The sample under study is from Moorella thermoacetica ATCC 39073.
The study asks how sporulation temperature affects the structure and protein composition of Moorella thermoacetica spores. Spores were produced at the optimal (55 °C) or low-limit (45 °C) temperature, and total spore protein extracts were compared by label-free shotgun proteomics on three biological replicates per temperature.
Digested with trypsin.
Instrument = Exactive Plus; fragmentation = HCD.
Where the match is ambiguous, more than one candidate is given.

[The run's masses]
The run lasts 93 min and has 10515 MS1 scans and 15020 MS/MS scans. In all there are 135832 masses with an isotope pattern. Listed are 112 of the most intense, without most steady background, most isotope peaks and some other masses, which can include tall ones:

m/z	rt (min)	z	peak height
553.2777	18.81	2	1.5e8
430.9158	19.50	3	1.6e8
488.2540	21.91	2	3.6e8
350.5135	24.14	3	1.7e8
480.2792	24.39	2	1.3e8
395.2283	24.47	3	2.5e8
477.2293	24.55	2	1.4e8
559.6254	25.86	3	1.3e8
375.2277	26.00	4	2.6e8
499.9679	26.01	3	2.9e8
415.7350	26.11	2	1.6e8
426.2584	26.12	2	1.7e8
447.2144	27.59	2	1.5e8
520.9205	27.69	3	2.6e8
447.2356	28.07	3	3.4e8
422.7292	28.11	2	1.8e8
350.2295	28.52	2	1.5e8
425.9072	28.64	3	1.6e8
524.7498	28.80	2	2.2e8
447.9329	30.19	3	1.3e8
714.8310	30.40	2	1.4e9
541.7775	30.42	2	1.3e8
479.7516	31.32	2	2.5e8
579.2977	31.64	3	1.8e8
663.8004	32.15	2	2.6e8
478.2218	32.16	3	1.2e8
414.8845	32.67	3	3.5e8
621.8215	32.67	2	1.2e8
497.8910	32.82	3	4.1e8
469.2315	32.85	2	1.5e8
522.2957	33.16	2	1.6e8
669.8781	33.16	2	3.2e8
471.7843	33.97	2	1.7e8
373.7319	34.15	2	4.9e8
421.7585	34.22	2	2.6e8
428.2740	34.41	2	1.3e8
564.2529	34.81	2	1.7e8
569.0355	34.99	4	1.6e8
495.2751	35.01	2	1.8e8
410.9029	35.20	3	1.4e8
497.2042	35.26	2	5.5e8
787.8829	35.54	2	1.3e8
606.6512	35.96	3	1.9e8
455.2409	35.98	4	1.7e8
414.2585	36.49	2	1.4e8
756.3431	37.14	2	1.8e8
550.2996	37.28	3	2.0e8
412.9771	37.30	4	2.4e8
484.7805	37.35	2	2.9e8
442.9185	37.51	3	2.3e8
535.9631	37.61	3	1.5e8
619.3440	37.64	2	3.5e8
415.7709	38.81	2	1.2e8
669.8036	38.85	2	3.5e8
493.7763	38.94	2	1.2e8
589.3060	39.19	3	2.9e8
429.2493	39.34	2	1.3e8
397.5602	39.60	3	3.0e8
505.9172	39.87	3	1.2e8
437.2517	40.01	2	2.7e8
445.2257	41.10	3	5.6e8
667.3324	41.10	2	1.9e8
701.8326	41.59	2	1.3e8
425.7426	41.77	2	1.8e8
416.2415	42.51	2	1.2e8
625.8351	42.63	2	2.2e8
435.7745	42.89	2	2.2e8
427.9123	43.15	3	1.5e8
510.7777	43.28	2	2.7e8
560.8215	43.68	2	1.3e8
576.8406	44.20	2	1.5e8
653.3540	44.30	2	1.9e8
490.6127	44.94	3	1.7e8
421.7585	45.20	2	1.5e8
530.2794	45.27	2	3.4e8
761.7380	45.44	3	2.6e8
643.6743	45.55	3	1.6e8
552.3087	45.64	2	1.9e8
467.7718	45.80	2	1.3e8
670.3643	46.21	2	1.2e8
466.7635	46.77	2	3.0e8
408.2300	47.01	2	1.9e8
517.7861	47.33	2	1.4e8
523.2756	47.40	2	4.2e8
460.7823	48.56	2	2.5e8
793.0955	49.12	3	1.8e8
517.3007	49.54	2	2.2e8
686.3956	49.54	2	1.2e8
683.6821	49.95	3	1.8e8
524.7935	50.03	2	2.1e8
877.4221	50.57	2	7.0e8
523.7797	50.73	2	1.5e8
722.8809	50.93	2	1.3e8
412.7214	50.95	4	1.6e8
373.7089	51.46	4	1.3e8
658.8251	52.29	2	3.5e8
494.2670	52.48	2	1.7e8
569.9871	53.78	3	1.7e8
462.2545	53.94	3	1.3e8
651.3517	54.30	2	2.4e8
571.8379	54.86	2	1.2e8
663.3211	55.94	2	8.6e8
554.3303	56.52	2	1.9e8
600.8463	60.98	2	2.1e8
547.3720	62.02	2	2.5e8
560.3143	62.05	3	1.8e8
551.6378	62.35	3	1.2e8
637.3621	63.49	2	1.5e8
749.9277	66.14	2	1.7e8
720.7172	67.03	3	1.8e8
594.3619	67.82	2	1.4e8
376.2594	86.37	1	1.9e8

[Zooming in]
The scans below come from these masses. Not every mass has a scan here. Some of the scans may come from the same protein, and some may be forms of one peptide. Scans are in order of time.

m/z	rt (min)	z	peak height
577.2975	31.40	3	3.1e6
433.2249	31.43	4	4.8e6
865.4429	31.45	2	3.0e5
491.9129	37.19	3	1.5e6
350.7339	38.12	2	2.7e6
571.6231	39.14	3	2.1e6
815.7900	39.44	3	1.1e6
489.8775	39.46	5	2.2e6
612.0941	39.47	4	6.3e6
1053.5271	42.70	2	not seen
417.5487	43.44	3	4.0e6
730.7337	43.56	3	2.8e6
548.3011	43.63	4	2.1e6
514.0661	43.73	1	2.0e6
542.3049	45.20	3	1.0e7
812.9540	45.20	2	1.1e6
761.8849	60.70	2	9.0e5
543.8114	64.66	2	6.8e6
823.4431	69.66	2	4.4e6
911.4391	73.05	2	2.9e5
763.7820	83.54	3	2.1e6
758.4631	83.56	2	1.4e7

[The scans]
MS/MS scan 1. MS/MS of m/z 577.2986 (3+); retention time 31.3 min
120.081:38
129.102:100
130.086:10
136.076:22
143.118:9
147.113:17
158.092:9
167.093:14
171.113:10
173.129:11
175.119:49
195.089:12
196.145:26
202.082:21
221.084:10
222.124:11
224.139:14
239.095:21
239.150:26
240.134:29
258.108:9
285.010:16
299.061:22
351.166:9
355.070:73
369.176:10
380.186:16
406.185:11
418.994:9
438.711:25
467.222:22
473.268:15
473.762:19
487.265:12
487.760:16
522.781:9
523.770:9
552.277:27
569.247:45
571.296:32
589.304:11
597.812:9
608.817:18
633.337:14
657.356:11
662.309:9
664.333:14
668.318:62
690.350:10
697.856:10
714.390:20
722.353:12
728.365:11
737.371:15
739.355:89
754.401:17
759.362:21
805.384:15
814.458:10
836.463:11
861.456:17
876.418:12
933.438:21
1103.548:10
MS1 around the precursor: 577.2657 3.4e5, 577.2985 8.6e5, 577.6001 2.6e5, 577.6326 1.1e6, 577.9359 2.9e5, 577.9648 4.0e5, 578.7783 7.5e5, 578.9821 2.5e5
Labelled peaks: 175.119 is y1 +R | 406.185 is y3 +C(+57.02)A | 569.247 is y4 +Y | 668.318 is y5 +V | 739.355 is y6 +A | 876.418 is y7 +H | 438.711 is y7²⁺ | 933.438 is y8 +G | 467.222 is y8²⁺ | 523.770 is y9²⁺ +L | 1103.548 is y10 +G | 552.277 is y10²⁺ | 608.817 is y11²⁺ +L | 737.371 is y13²⁺ +EQ | 158.092 is y1-NH3 | 664.333 is y12-NH3²⁺ | 728.365 is y13-H2O²⁺ | 239.150 is b2-H2O | 240.134 is b2-NH3 | 120.081 is b2-H2O²⁺ | 369.176 is b3-NH3 | 836.463 is b8-H2O | 487.265 is b9-H2O²⁺ | 487.760 is b9-NH3²⁺ | 522.781 is b10-H2O²⁺ | 571.296 is precursor-H2O³⁺ | 143.118 is int(LG-CO) | 167.093 is int(GH-CO) | 171.113 is int(LG) | 195.089 is int(GH) | 258.108 is int(EQ) | 136.076 is immonium Y
Candidate: QKEQLGLGHAVYC(+57.02)AR
Certainty: 99%
Alternatives: none
Protein: UTP--glucose-1-phosphate uridylyltransferase (Moth_1369, Q2RIQ7)

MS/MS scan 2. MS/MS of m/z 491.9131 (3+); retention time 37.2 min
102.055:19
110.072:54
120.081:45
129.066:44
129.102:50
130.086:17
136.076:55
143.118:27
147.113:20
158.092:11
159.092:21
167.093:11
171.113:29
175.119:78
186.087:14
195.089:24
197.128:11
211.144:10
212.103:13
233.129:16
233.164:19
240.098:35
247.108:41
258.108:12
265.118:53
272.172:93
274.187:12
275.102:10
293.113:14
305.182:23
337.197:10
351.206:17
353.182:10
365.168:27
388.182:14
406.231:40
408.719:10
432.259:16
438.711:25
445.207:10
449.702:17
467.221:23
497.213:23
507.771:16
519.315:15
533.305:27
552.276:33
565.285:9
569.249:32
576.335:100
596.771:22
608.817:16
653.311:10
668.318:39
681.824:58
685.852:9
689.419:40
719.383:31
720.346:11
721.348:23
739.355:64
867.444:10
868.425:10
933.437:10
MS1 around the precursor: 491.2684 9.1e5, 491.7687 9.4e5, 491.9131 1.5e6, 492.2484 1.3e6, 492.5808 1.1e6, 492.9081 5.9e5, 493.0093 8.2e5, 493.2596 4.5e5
Against scan 1, this peptide measures about 256.16 Da lighter. Shared peaks include that scan's y4, y5, y6, y7²⁺, y8, y8²⁺, y10²⁺ and y11²⁺.
Labelled peaks: 175.119 is y1 +R | 569.249 is y4 +YC(+57.02)A | 668.318 is y5 +V | 739.355 is y6 +A | 438.711 is y7²⁺ +H | 933.437 is y8 +G | 467.221 is y8²⁺ | 552.276 is y10²⁺ +GL | 608.817 is y11²⁺ +L | 258.108 is b2 +EQ | 158.092 is y1-NH3 | 240.098 is b2-H2O | 353.182 is b3-H2O | 102.055 is a1 | 110.072 is immonium H | 136.076 is immonium Y
Candidate: EQLGLGHAVYC(+57.02)AR
Certainty: 99%
Alternatives: none
Protein: UTP--glucose-1-phosphate uridylyltransferase (Moth_1369, Q2RIQ7)

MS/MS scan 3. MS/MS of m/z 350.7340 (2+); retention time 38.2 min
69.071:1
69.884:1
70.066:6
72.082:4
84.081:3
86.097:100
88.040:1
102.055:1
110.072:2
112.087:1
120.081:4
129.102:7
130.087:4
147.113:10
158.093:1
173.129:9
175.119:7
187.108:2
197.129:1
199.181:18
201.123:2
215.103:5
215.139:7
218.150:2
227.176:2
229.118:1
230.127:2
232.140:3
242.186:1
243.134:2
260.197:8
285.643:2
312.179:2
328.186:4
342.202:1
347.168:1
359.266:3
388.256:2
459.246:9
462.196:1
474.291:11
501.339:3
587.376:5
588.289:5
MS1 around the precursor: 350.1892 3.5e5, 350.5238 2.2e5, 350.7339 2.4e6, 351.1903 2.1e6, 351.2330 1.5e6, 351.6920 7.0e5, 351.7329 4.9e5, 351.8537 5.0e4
Labelled peaks: no assignments
Candidate: unknown

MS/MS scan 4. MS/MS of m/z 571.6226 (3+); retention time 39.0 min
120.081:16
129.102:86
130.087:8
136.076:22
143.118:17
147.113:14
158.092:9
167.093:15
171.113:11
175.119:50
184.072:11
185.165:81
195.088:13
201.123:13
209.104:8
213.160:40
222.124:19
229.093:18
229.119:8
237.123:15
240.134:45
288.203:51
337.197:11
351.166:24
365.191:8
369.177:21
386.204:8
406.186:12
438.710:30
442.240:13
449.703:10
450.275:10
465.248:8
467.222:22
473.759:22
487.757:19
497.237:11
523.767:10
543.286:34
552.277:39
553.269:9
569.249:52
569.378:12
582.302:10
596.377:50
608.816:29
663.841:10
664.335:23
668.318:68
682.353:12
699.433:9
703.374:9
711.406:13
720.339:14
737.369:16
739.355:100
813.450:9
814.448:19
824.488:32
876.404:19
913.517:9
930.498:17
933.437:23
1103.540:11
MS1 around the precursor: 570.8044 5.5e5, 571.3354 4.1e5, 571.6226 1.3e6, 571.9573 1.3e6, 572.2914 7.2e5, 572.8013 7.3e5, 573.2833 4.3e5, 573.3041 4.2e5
Against scan 1, this peptide measures about 17.03 Da lighter. Recurring here: that scan's y7²⁺, y8, y8²⁺, y9²⁺, y10, y10²⁺, y11²⁺ and y13²⁺.
Labelled peaks: 175.119 is y1 +R | 406.186 is y3 +C(+57.02)A | 569.249 is y4 +Y | 668.318 is y5 +V | 739.355 is y6 +A | 438.710 is y7²⁺ +H | 933.437 is y8 +G | 467.222 is y8²⁺ | 523.767 is y9²⁺ +L | 1103.540 is y10 +G | 552.277 is y10²⁺ | 608.816 is y11²⁺ +L | 737.369 is y13²⁺ +EQ | 240.134 is b2 +(-17.03)-QK | 369.177 is b3 +E | 497.237 is b4 +Q | 487.757 is b9²⁺ | 158.092 is y1-NH3 | 664.335 is y12-NH3²⁺ | 222.124 is b2-H2O | 351.166 is b3-H2O | 143.118 is int(LG-CO) | 167.093 is int(GH-CO) | 171.113 is int(LG) | 195.088 is int(GH) | 209.104 is int(HA) | 365.191 is int(GLGH) | 386.204 is int(KEQ) | 136.076 is immonium Y
Candidate: (-17.03)-QKEQLGLGHAVYC(+57.02)AR
Certainty: 99%
Alternatives: none
Protein: UTP--glucose-1-phosphate uridylyltransferase (Moth_1369, Q2RIQ7)

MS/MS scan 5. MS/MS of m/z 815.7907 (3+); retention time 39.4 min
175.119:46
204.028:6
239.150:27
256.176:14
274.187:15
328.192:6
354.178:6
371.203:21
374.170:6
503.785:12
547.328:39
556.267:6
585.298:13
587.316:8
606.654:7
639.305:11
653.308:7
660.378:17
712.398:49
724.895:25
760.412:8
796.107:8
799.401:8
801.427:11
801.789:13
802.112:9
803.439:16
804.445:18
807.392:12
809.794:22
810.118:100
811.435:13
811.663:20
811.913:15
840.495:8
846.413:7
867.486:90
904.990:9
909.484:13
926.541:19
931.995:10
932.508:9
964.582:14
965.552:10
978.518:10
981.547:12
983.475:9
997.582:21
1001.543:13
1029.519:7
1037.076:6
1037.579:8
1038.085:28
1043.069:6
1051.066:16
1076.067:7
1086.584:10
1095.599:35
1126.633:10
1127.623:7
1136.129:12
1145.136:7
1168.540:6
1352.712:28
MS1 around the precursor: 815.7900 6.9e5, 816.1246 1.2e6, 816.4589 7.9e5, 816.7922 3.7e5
Labelled peaks: 175.119 is y1 +R | 926.541 is y9 | 997.582 is y10 +A | 1126.633 is y11 +E | 1352.712 is y13 +PE | 803.439 is y15²⁺ +PR | 867.486 is y16²⁺ +K | 931.995 is y17²⁺ +E | 981.547 is y18²⁺ +V | 1038.085 is y19²⁺ +L | 1095.599 is y20²⁺ +D | 256.176 is b2 +VR | 371.203 is b3 +D | 712.398 is b6 +LVE | 840.495 is b7 +K | 547.328 is b9²⁺ +PR | 660.378 is b11²⁺ +PE | 724.895 is b12²⁺ +E | 760.412 is b13²⁺ +A | 909.484 is b16²⁺ +PSN | 1001.543 is b18²⁺ +LA | 1051.066 is b19²⁺ +V | 1136.129 is b21²⁺ +IG | 328.192 is y3-NH3 | 1086.584 is y20-H2O²⁺ | 239.150 is b2-NH3 | 354.178 is b3-NH3 | 1127.623 is b21-NH3²⁺ | 809.794 is precursor-H2O³⁺ | 810.118 is precursor-NH3³⁺
Candidate: VRDLVEKPRPEEAPSNLAVIGR
Certainty: 99%
Alternatives: none
Protein: UTP--glucose-1-phosphate uridylyltransferase (Moth_1369, Q2RIQ7)

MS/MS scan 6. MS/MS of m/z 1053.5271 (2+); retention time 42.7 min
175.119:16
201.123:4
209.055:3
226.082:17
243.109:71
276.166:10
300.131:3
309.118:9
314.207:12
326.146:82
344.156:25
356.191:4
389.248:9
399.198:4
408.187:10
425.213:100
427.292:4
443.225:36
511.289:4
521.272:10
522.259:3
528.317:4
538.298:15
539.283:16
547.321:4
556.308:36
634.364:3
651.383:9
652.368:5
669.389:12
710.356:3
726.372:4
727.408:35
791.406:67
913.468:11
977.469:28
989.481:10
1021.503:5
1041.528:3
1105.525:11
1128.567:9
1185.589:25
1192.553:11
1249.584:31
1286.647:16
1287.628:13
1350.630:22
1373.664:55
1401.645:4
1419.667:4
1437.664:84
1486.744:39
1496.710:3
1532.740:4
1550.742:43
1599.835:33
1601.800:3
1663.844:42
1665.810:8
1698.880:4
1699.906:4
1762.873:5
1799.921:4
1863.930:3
Labelled peaks: 175.119 is y1 +R | 276.166 is y2 +T | 389.248 is y3 +L | 547.321 is y5 +SA | 791.406 is y7 +PM(+15.99) | 977.469 is y9 +GE | 1105.525 is y10 +Q | 1192.553 is y11 +S | 1249.584 is y12 +G | 1350.630 is y13 +T | 1437.664 is y14 +S | 1550.742 is y15 +I | 1663.844 is y16 +I | 1863.930 is y18 +TV | 243.109 is b2 +NQ | 344.156 is b3 +T | 443.225 is b4 +V | 556.308 is b5 +I | 669.389 is b6 +I | 727.408 is y7-CH4SO | 913.468 is y9-CH4SO | 1041.528 is y10-CH4SO | 1128.567 is y11-CH4SO | 1185.589 is y12-CH4SO | 1373.664 is y14-CH4SO | 1486.744 is y15-CH4SO | 1532.740 is y15-H2O | 1599.835 is y16-CH4SO | 226.082 is b2-NH3 | 326.146 is b3-H2O | 425.213 is b4-H2O | 538.298 is b5-H2O | 539.283 is b5-NH3 | 651.383 is b6-H2O | 652.368 is b6-NH3 | 528.317 is a5 | 201.123 is int(TV) | 314.207 is int(TVI) | 427.292 is int(TVII)
Candidate: NQTVIISTGSQGEPM(+15.99)SALTR
Certainty: 99%
Alternatives: none
Protein: Ribonuclease J (rnj, Q2RJK6)

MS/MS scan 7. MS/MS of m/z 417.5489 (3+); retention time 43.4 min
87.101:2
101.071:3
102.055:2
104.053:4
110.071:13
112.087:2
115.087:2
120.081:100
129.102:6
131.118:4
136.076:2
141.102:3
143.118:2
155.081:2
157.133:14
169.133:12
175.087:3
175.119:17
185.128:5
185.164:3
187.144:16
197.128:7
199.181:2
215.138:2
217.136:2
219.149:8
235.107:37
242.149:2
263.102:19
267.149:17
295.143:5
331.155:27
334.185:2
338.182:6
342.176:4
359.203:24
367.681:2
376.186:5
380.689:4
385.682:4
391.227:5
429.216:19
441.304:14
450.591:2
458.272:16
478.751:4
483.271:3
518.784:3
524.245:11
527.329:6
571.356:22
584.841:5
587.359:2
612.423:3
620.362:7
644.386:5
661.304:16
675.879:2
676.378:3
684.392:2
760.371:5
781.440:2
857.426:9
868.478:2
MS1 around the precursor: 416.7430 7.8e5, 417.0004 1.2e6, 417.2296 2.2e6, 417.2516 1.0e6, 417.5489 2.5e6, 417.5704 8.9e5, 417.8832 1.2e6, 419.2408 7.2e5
Labelled peaks: 175.119 is y1 +R | 338.182 is y2 +Y | 524.245 is y4 +GE | 661.304 is y5 +H | 331.155 is y5²⁺ | 760.371 is y6 +V | 380.689 is y6²⁺ | 857.426 is y7 +P | 429.216 is y7²⁺ | 478.751 is y8²⁺ +V | 295.143 is b2 +FF | 267.149 is a2 | 169.133 is int(VP-CO) | 197.128 is int(VP) | 334.185 is int(PVH) | 102.055 is immonium E | 110.071 is immonium H | 112.087 is immonium R-NH3 | 120.081 is immonium F | 136.076 is immonium Y
Candidate: FFVPVHGEYR
Certainty: 99%
Alternatives: none
Protein: Ribonuclease J (rnj, Q2RJK6)
Further peaks fit a co-eluting peptide: DFLVPSR, charge 2, m/z 417.23; its peaks: 263.102 is b2 | 359.203 is y3 | 376.186 is b3 | 458.272 is y4 | 571.356 is y5

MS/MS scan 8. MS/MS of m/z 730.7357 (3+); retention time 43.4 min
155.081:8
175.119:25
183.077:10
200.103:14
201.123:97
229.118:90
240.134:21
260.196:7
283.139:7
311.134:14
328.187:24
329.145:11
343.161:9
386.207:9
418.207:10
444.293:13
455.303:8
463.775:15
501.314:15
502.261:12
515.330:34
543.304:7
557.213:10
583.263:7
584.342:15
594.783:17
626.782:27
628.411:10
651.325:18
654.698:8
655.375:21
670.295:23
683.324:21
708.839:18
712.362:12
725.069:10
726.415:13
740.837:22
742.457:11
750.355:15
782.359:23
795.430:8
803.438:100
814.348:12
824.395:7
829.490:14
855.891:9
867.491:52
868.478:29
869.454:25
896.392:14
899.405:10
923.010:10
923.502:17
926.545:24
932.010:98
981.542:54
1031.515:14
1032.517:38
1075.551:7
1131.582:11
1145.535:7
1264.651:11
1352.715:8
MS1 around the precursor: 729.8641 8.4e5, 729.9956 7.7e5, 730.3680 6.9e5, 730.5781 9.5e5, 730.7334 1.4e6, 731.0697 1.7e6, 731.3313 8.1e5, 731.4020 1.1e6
Against scan 5, the neutral mass is about 255.16 Da lighter. The peaks in common include scan 5's y1, y9, y13, y15²⁺, y16²⁺, y17²⁺ and y18²⁺.
Labelled peaks: 175.119 is y1 +R | 444.293 is y4 +VIG | 515.330 is y5 +A | 628.411 is y6 +L | 742.457 is y7 +N | 829.490 is y8 +S | 926.545 is y9 +P | 463.775 is y9²⁺ | 1352.715 is y13 | 803.438 is y15²⁺ +PR | 867.491 is y16²⁺ +K | 932.010 is y17²⁺ +E | 981.542 is y18²⁺ +V | 654.698 is y18³⁺ | 229.118 is b2 +DL | 328.187 is b3 +V | 1264.651 is b11 | 923.010 is y17-H2O²⁺ | 201.123 is a2 | 386.207 is int(SNLA)
Candidate: DLVEKPRPEEAPSNLAVIGR
Certainty: 99%
Alternatives: none
Protein: UTP--glucose-1-phosphate uridylyltransferase (Moth_1369, Q2RIQ7)

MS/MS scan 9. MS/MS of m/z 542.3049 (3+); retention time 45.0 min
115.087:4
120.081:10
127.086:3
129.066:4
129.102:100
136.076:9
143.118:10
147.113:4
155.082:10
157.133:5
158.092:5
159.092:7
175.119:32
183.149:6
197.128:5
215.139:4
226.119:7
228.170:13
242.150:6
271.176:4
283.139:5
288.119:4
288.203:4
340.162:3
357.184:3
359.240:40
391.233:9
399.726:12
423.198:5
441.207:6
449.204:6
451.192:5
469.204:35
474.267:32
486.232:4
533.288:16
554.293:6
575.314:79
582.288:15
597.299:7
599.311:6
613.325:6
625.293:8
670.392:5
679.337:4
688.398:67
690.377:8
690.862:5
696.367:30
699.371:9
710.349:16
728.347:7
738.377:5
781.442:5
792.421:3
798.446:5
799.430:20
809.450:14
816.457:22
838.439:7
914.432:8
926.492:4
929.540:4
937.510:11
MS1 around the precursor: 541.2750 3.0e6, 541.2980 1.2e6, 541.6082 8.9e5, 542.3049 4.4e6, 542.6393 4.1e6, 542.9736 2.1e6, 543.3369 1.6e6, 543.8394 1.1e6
Labelled peaks: 175.119 is y1 +R | 288.203 is y2 +L | 359.240 is y3 +A | 474.267 is y4 +D | 575.314 is y5 +T | 688.398 is y6 +L | 816.457 is y7 +Q | 929.540 is y8 +I | 699.371 is y14²⁺ | 228.170 is b2 +VK | 696.367 is b8 | 809.450 is b9 +I | 937.510 is b10 +Q | 158.092 is y1-NH3 | 271.176 is y2-NH3 | 670.392 is y6-H2O | 798.446 is y7-H2O | 799.430 is y7-NH3 | 399.726 is y7-H2O²⁺ | 613.325 is y12-H2O²⁺ | 690.862 is y14-NH3²⁺ | 679.337 is b8-NH3 | 792.421 is b9-NH3 | 127.086 is int(PG-CO) | 129.066 is int(GA) | 155.082 is int(PG) | 197.128 is int(LT-H2O) | 215.139 is int(LT) | 226.119 is int(PGA) | 242.150 is int(IQ) | 283.139 is int(PGAG) | 288.119 is int(TDA) | 340.162 is int(PGAGG) | 469.204 is int(PGAGGE)
Candidate: VKPGAGGEIQLTDALR
Certainty: 98%
Alternatives: none
Protein: UTP--glucose-1-phosphate uridylyltransferase (Moth_1369, Q2RIQ7)

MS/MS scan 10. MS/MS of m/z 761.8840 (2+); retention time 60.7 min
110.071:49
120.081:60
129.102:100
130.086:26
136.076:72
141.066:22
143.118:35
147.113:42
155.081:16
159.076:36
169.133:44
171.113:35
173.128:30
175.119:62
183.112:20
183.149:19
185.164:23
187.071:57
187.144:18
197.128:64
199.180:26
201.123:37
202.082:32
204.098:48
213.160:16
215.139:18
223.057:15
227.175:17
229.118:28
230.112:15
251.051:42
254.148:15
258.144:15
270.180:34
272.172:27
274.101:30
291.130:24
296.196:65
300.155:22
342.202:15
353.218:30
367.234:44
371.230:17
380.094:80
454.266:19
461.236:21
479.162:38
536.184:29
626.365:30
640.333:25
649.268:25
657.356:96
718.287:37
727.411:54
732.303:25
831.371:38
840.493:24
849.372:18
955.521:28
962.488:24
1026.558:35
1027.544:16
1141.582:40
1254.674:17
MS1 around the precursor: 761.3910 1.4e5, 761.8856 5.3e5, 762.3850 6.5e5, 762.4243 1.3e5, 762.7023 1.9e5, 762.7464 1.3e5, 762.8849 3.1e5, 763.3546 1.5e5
Labelled peaks: no assignments
Candidate: none found
Several fragments fit a peptide of similar m/z: VGILDADITGPSIPR, charge 2, m/z 762.42; its peaks: 175.119 is y1 | 270.180 is b3 | 272.172 is y2 | 626.365 is y6 | 727.411 is y7 | 840.493 is y8 | 955.521 is y9 | 1026.558 is y10 | 1141.582 is y11 | 1254.674 is y12

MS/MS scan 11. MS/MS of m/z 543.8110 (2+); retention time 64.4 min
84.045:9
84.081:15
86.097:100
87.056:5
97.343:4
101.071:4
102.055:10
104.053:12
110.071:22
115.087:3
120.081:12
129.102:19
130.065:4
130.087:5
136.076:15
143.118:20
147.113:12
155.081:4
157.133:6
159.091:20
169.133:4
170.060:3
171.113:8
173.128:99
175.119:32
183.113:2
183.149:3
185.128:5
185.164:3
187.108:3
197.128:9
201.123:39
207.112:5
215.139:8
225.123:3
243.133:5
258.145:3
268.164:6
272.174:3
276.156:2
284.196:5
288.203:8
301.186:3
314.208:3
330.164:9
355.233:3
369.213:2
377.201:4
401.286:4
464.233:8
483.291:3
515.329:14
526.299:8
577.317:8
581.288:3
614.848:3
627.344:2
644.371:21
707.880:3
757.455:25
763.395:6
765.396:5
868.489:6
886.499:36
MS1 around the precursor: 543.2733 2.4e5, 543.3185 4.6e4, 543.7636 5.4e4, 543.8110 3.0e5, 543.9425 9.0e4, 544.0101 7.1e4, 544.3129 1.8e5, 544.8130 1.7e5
Labelled peaks: 175.119 is y1 +R | 288.203 is y2 +L | 401.286 is y3 +L | 515.329 is y4 +N | 644.371 is y5 +E | 757.455 is y6 +L | 886.499 is y7 +E | 201.123 is b2 +SL | 330.164 is b3 +E | 627.344 is y5-NH3 | 868.489 is y7-H2O | 183.113 is b2-H2O | 173.128 is a2 | 215.139 is int(LE-CO) | 225.123 is int(LE-H2O) | 243.133 is int(LE) | 84.045 is immonium E-H2O | 86.097 is immonium L/I | 87.056 is immonium N | 102.055 is immonium E
Candidate: SLELENLLR
Certainty: 99%
Alternatives: none
Protein: UTP--glucose-1-phosphate uridylyltransferase (Moth_1369, Q2RIQ7)

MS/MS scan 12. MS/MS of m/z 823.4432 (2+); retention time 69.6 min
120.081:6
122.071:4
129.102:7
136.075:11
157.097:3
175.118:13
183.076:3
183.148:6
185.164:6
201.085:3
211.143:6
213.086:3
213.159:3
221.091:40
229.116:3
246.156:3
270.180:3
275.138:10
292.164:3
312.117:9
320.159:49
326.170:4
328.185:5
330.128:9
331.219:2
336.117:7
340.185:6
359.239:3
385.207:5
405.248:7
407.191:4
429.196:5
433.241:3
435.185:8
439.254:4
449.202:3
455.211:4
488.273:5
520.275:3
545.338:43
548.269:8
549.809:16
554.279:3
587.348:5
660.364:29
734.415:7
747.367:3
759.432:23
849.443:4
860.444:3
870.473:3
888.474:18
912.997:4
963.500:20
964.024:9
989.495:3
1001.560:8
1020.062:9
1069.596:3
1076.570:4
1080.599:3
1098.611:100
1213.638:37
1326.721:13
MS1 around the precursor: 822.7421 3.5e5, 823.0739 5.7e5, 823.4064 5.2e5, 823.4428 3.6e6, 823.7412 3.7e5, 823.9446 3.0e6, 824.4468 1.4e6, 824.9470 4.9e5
Labelled peaks: 175.118 is y1 +R | 545.338 is y5 | 660.364 is y6 +D | 759.432 is y7 +V | 888.474 is y8 +E | 1001.560 is y9 +L | 1098.611 is y10 +P | 549.809 is y10²⁺ | 1213.638 is y11 +D | 1326.721 is y12 +I | 221.091 is b2 +YG | 320.159 is b3 +V | 433.241 is b4 +I | 548.269 is b5 +D | 870.473 is y8-H2O | 1080.599 is y10-H2O | 292.164 is a3 | 405.248 is a4 | 520.275 is a5 | 129.102 is int(GV-CO) | 157.097 is int(GV) | 183.148 is int(PL-CO) | 185.164 is int(VI-CO) | 211.143 is int(PL) | 213.086 is int(DP) | 213.159 is int(VI) | 229.116 is int(ID) | 270.180 is int(GVI) | 326.170 is int(IDP) | 328.185 is int(VID) | 340.185 is int(PLE) | 385.207 is int(GVID) | 439.254 is int(IDPL) | 455.211 is int(DPLE) | 554.279 is int(PLEVD) | 136.075 is immonium Y
Candidate: YGVIDPLEVDGSLIR
Certainty: 99%
Alternatives: none
Protein: UTP--glucose-1-phosphate uridylyltransferase (Moth_1369, Q2RIQ7)

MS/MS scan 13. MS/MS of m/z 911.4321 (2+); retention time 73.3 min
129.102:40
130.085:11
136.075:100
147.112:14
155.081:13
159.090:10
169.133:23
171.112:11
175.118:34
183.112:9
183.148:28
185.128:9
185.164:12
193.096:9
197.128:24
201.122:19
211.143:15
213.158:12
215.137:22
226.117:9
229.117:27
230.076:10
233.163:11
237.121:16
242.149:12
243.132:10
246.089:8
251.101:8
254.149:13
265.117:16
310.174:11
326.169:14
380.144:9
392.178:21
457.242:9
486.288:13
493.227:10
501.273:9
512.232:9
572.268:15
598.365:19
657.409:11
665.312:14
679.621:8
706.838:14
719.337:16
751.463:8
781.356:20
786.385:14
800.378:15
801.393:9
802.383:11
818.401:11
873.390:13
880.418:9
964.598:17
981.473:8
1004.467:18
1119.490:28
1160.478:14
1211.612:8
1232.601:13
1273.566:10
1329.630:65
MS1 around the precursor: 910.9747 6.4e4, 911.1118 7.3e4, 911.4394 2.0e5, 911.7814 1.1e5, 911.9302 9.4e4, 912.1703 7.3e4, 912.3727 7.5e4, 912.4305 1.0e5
Labelled peaks: 147.112 is y1 +K | 310.174 is y2 +Y | 457.242 is y3 +F | 572.268 is y4 +D | 719.337 is y5 +F | 1119.490 is y9 | 1329.630 is y11 +PI | 665.312 is y11²⁺ | 229.117 is b2 +ID | 392.178 is b3 +Y | 493.227 is b4 +T | 129.102 is y1-H2O | 130.085 is y1-NH3 | 706.838 is y12-H2O²⁺ | 800.378 is b7-H2O | 201.122 is a2 | 183.148 is int(PI-CO) | 211.143 is int(PI) | 237.121 is int(YT-CO) | 265.117 is int(YT) | 326.169 is int(PID) | 380.144 is int(DYT) | 512.232 is int(PIDGE) | 136.075 is immonium Y
Candidate: IDYTPIDGEVFDFYK
Certainty: 99%
Alternatives: none
Protein: Ribonuclease J (rnj, Q2RJK6)

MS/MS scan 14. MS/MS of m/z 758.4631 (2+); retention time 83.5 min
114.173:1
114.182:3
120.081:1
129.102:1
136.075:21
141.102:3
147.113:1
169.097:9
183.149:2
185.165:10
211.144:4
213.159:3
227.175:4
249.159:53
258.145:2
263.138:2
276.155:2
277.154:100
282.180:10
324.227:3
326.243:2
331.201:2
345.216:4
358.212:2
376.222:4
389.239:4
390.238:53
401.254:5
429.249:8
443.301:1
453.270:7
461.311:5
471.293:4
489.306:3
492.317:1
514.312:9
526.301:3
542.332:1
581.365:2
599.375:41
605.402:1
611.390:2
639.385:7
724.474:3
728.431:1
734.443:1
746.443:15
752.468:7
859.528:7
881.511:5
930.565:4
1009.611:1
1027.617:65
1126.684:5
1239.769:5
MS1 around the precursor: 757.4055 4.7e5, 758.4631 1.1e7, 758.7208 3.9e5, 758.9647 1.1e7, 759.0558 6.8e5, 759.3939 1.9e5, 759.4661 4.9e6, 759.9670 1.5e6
Labelled peaks: 147.113 is y1 +K | 276.155 is y2 +E | 389.239 is y3 +L | 599.375 is y5 +PL | 746.443 is y6 +F | 859.528 is y7 +I | 930.565 is y8 +A | 1027.617 is y9 +P | 514.312 is y9²⁺ | 1126.684 is y10 +V | 1239.769 is y11 +L | 277.154 is b2 +YI | 390.238 is b3 +L | 489.306 is b4 +V | 129.102 is y1-H2O | 258.145 is y2-H2O | 581.365 is y5-H2O | 728.431 is y6-H2O | 1009.611 is y9-H2O | 471.293 is b4-H2O | 639.385 is b6-H2O | 752.468 is b7-H2O | 249.159 is a2 | 461.311 is a4 | 141.102 is int(PA-CO) | 169.097 is int(PA) | 183.149 is int(PL-CO) | 185.165 is int(LV-CO) | 211.144 is int(PL) | 213.159 is int(LV) | 227.175 is int(IL) | 282.180 is int(PAI) | 324.227 is int(PLL) | 326.243 is int(ILV) | 358.212 is int(IFP) | 429.249 is int(PAIF) | 453.270 is int(PLLE) | 526.301 is int(PAIFP) | 120.081 is immonium F | 136.075 is immonium Y
Candidate: YILVPAIFPLLEK
Certainty: 99%
Alternatives: none
Protein: UTP--glucose-1-phosphate uridylyltransferase (Moth_1369, Q2RIQ7)

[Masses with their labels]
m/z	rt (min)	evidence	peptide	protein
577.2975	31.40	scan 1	QKEQLGLGHAVYC(+57.02)AR	UTP--glucose-1-phosphate uridylyltransferase (Q2RIQ7)
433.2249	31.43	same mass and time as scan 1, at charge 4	QKEQLGLGHAVYC(+57.02)AR	UTP--glucose-1-phosphate uridylyltransferase (Q2RIQ7)
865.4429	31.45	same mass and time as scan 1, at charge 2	QKEQLGLGHAVYC(+57.02)AR	UTP--glucose-1-phosphate uridylyltransferase (Q2RIQ7)
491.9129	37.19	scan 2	EQLGLGHAVYC(+57.02)AR	UTP--glucose-1-phosphate uridylyltransferase (Q2RIQ7)
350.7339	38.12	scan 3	not assigned	-
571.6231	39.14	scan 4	(-17.03)-QKEQLGLGHAVYC(+57.02)AR	UTP--glucose-1-phosphate uridylyltransferase (Q2RIQ7)
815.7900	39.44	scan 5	VRDLVEKPRPEEAPSNLAVIGR	UTP--glucose-1-phosphate uridylyltransferase (Q2RIQ7)
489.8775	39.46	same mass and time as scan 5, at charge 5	VRDLVEKPRPEEAPSNLAVIGR	UTP--glucose-1-phosphate uridylyltransferase (Q2RIQ7)
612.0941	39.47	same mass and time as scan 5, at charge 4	VRDLVEKPRPEEAPSNLAVIGR	UTP--glucose-1-phosphate uridylyltransferase (Q2RIQ7)
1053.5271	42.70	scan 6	NQTVIISTGSQGEPM(+15.99)SALTR	rnj
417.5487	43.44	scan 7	FFVPVHGEYR	rnj
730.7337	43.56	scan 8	DLVEKPRPEEAPSNLAVIGR	UTP--glucose-1-phosphate uridylyltransferase (Q2RIQ7)
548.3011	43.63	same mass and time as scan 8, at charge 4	DLVEKPRPEEAPSNLAVIGR	UTP--glucose-1-phosphate uridylyltransferase (Q2RIQ7)
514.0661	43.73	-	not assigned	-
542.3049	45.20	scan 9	VKPGAGGEIQLTDALR	UTP--glucose-1-phosphate uridylyltransferase (Q2RIQ7)
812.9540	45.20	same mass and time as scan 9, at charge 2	VKPGAGGEIQLTDALR	UTP--glucose-1-phosphate uridylyltransferase (Q2RIQ7)
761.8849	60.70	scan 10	not assigned	-
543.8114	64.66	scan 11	SLELENLLR	UTP--glucose-1-phosphate uridylyltransferase (Q2RIQ7)
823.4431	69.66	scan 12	YGVIDPLEVDGSLIR	UTP--glucose-1-phosphate uridylyltransferase (Q2RIQ7)
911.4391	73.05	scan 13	IDYTPIDGEVFDFYK	rnj
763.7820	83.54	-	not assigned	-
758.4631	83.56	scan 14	YILVPAIFPLLEK	UTP--glucose-1-phosphate uridylyltransferase (Q2RIQ7)

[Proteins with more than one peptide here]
- Scans 1, 2, 4, 5, 8, 9, 11, 12 and 14: 8 peptides of UTP--glucose-1-phosphate uridylyltransferase (Moth_1369, Q2RIQ7). These scans cover residues 83-91, 116-130 and 182-247 of its 314 residues.
- Scans 6, 7 and 13: 3 peptides of Ribonuclease J (rnj, Q2RJK6). These scans cover residues 166-180, 291-310 and 385-394 of its 555 residues.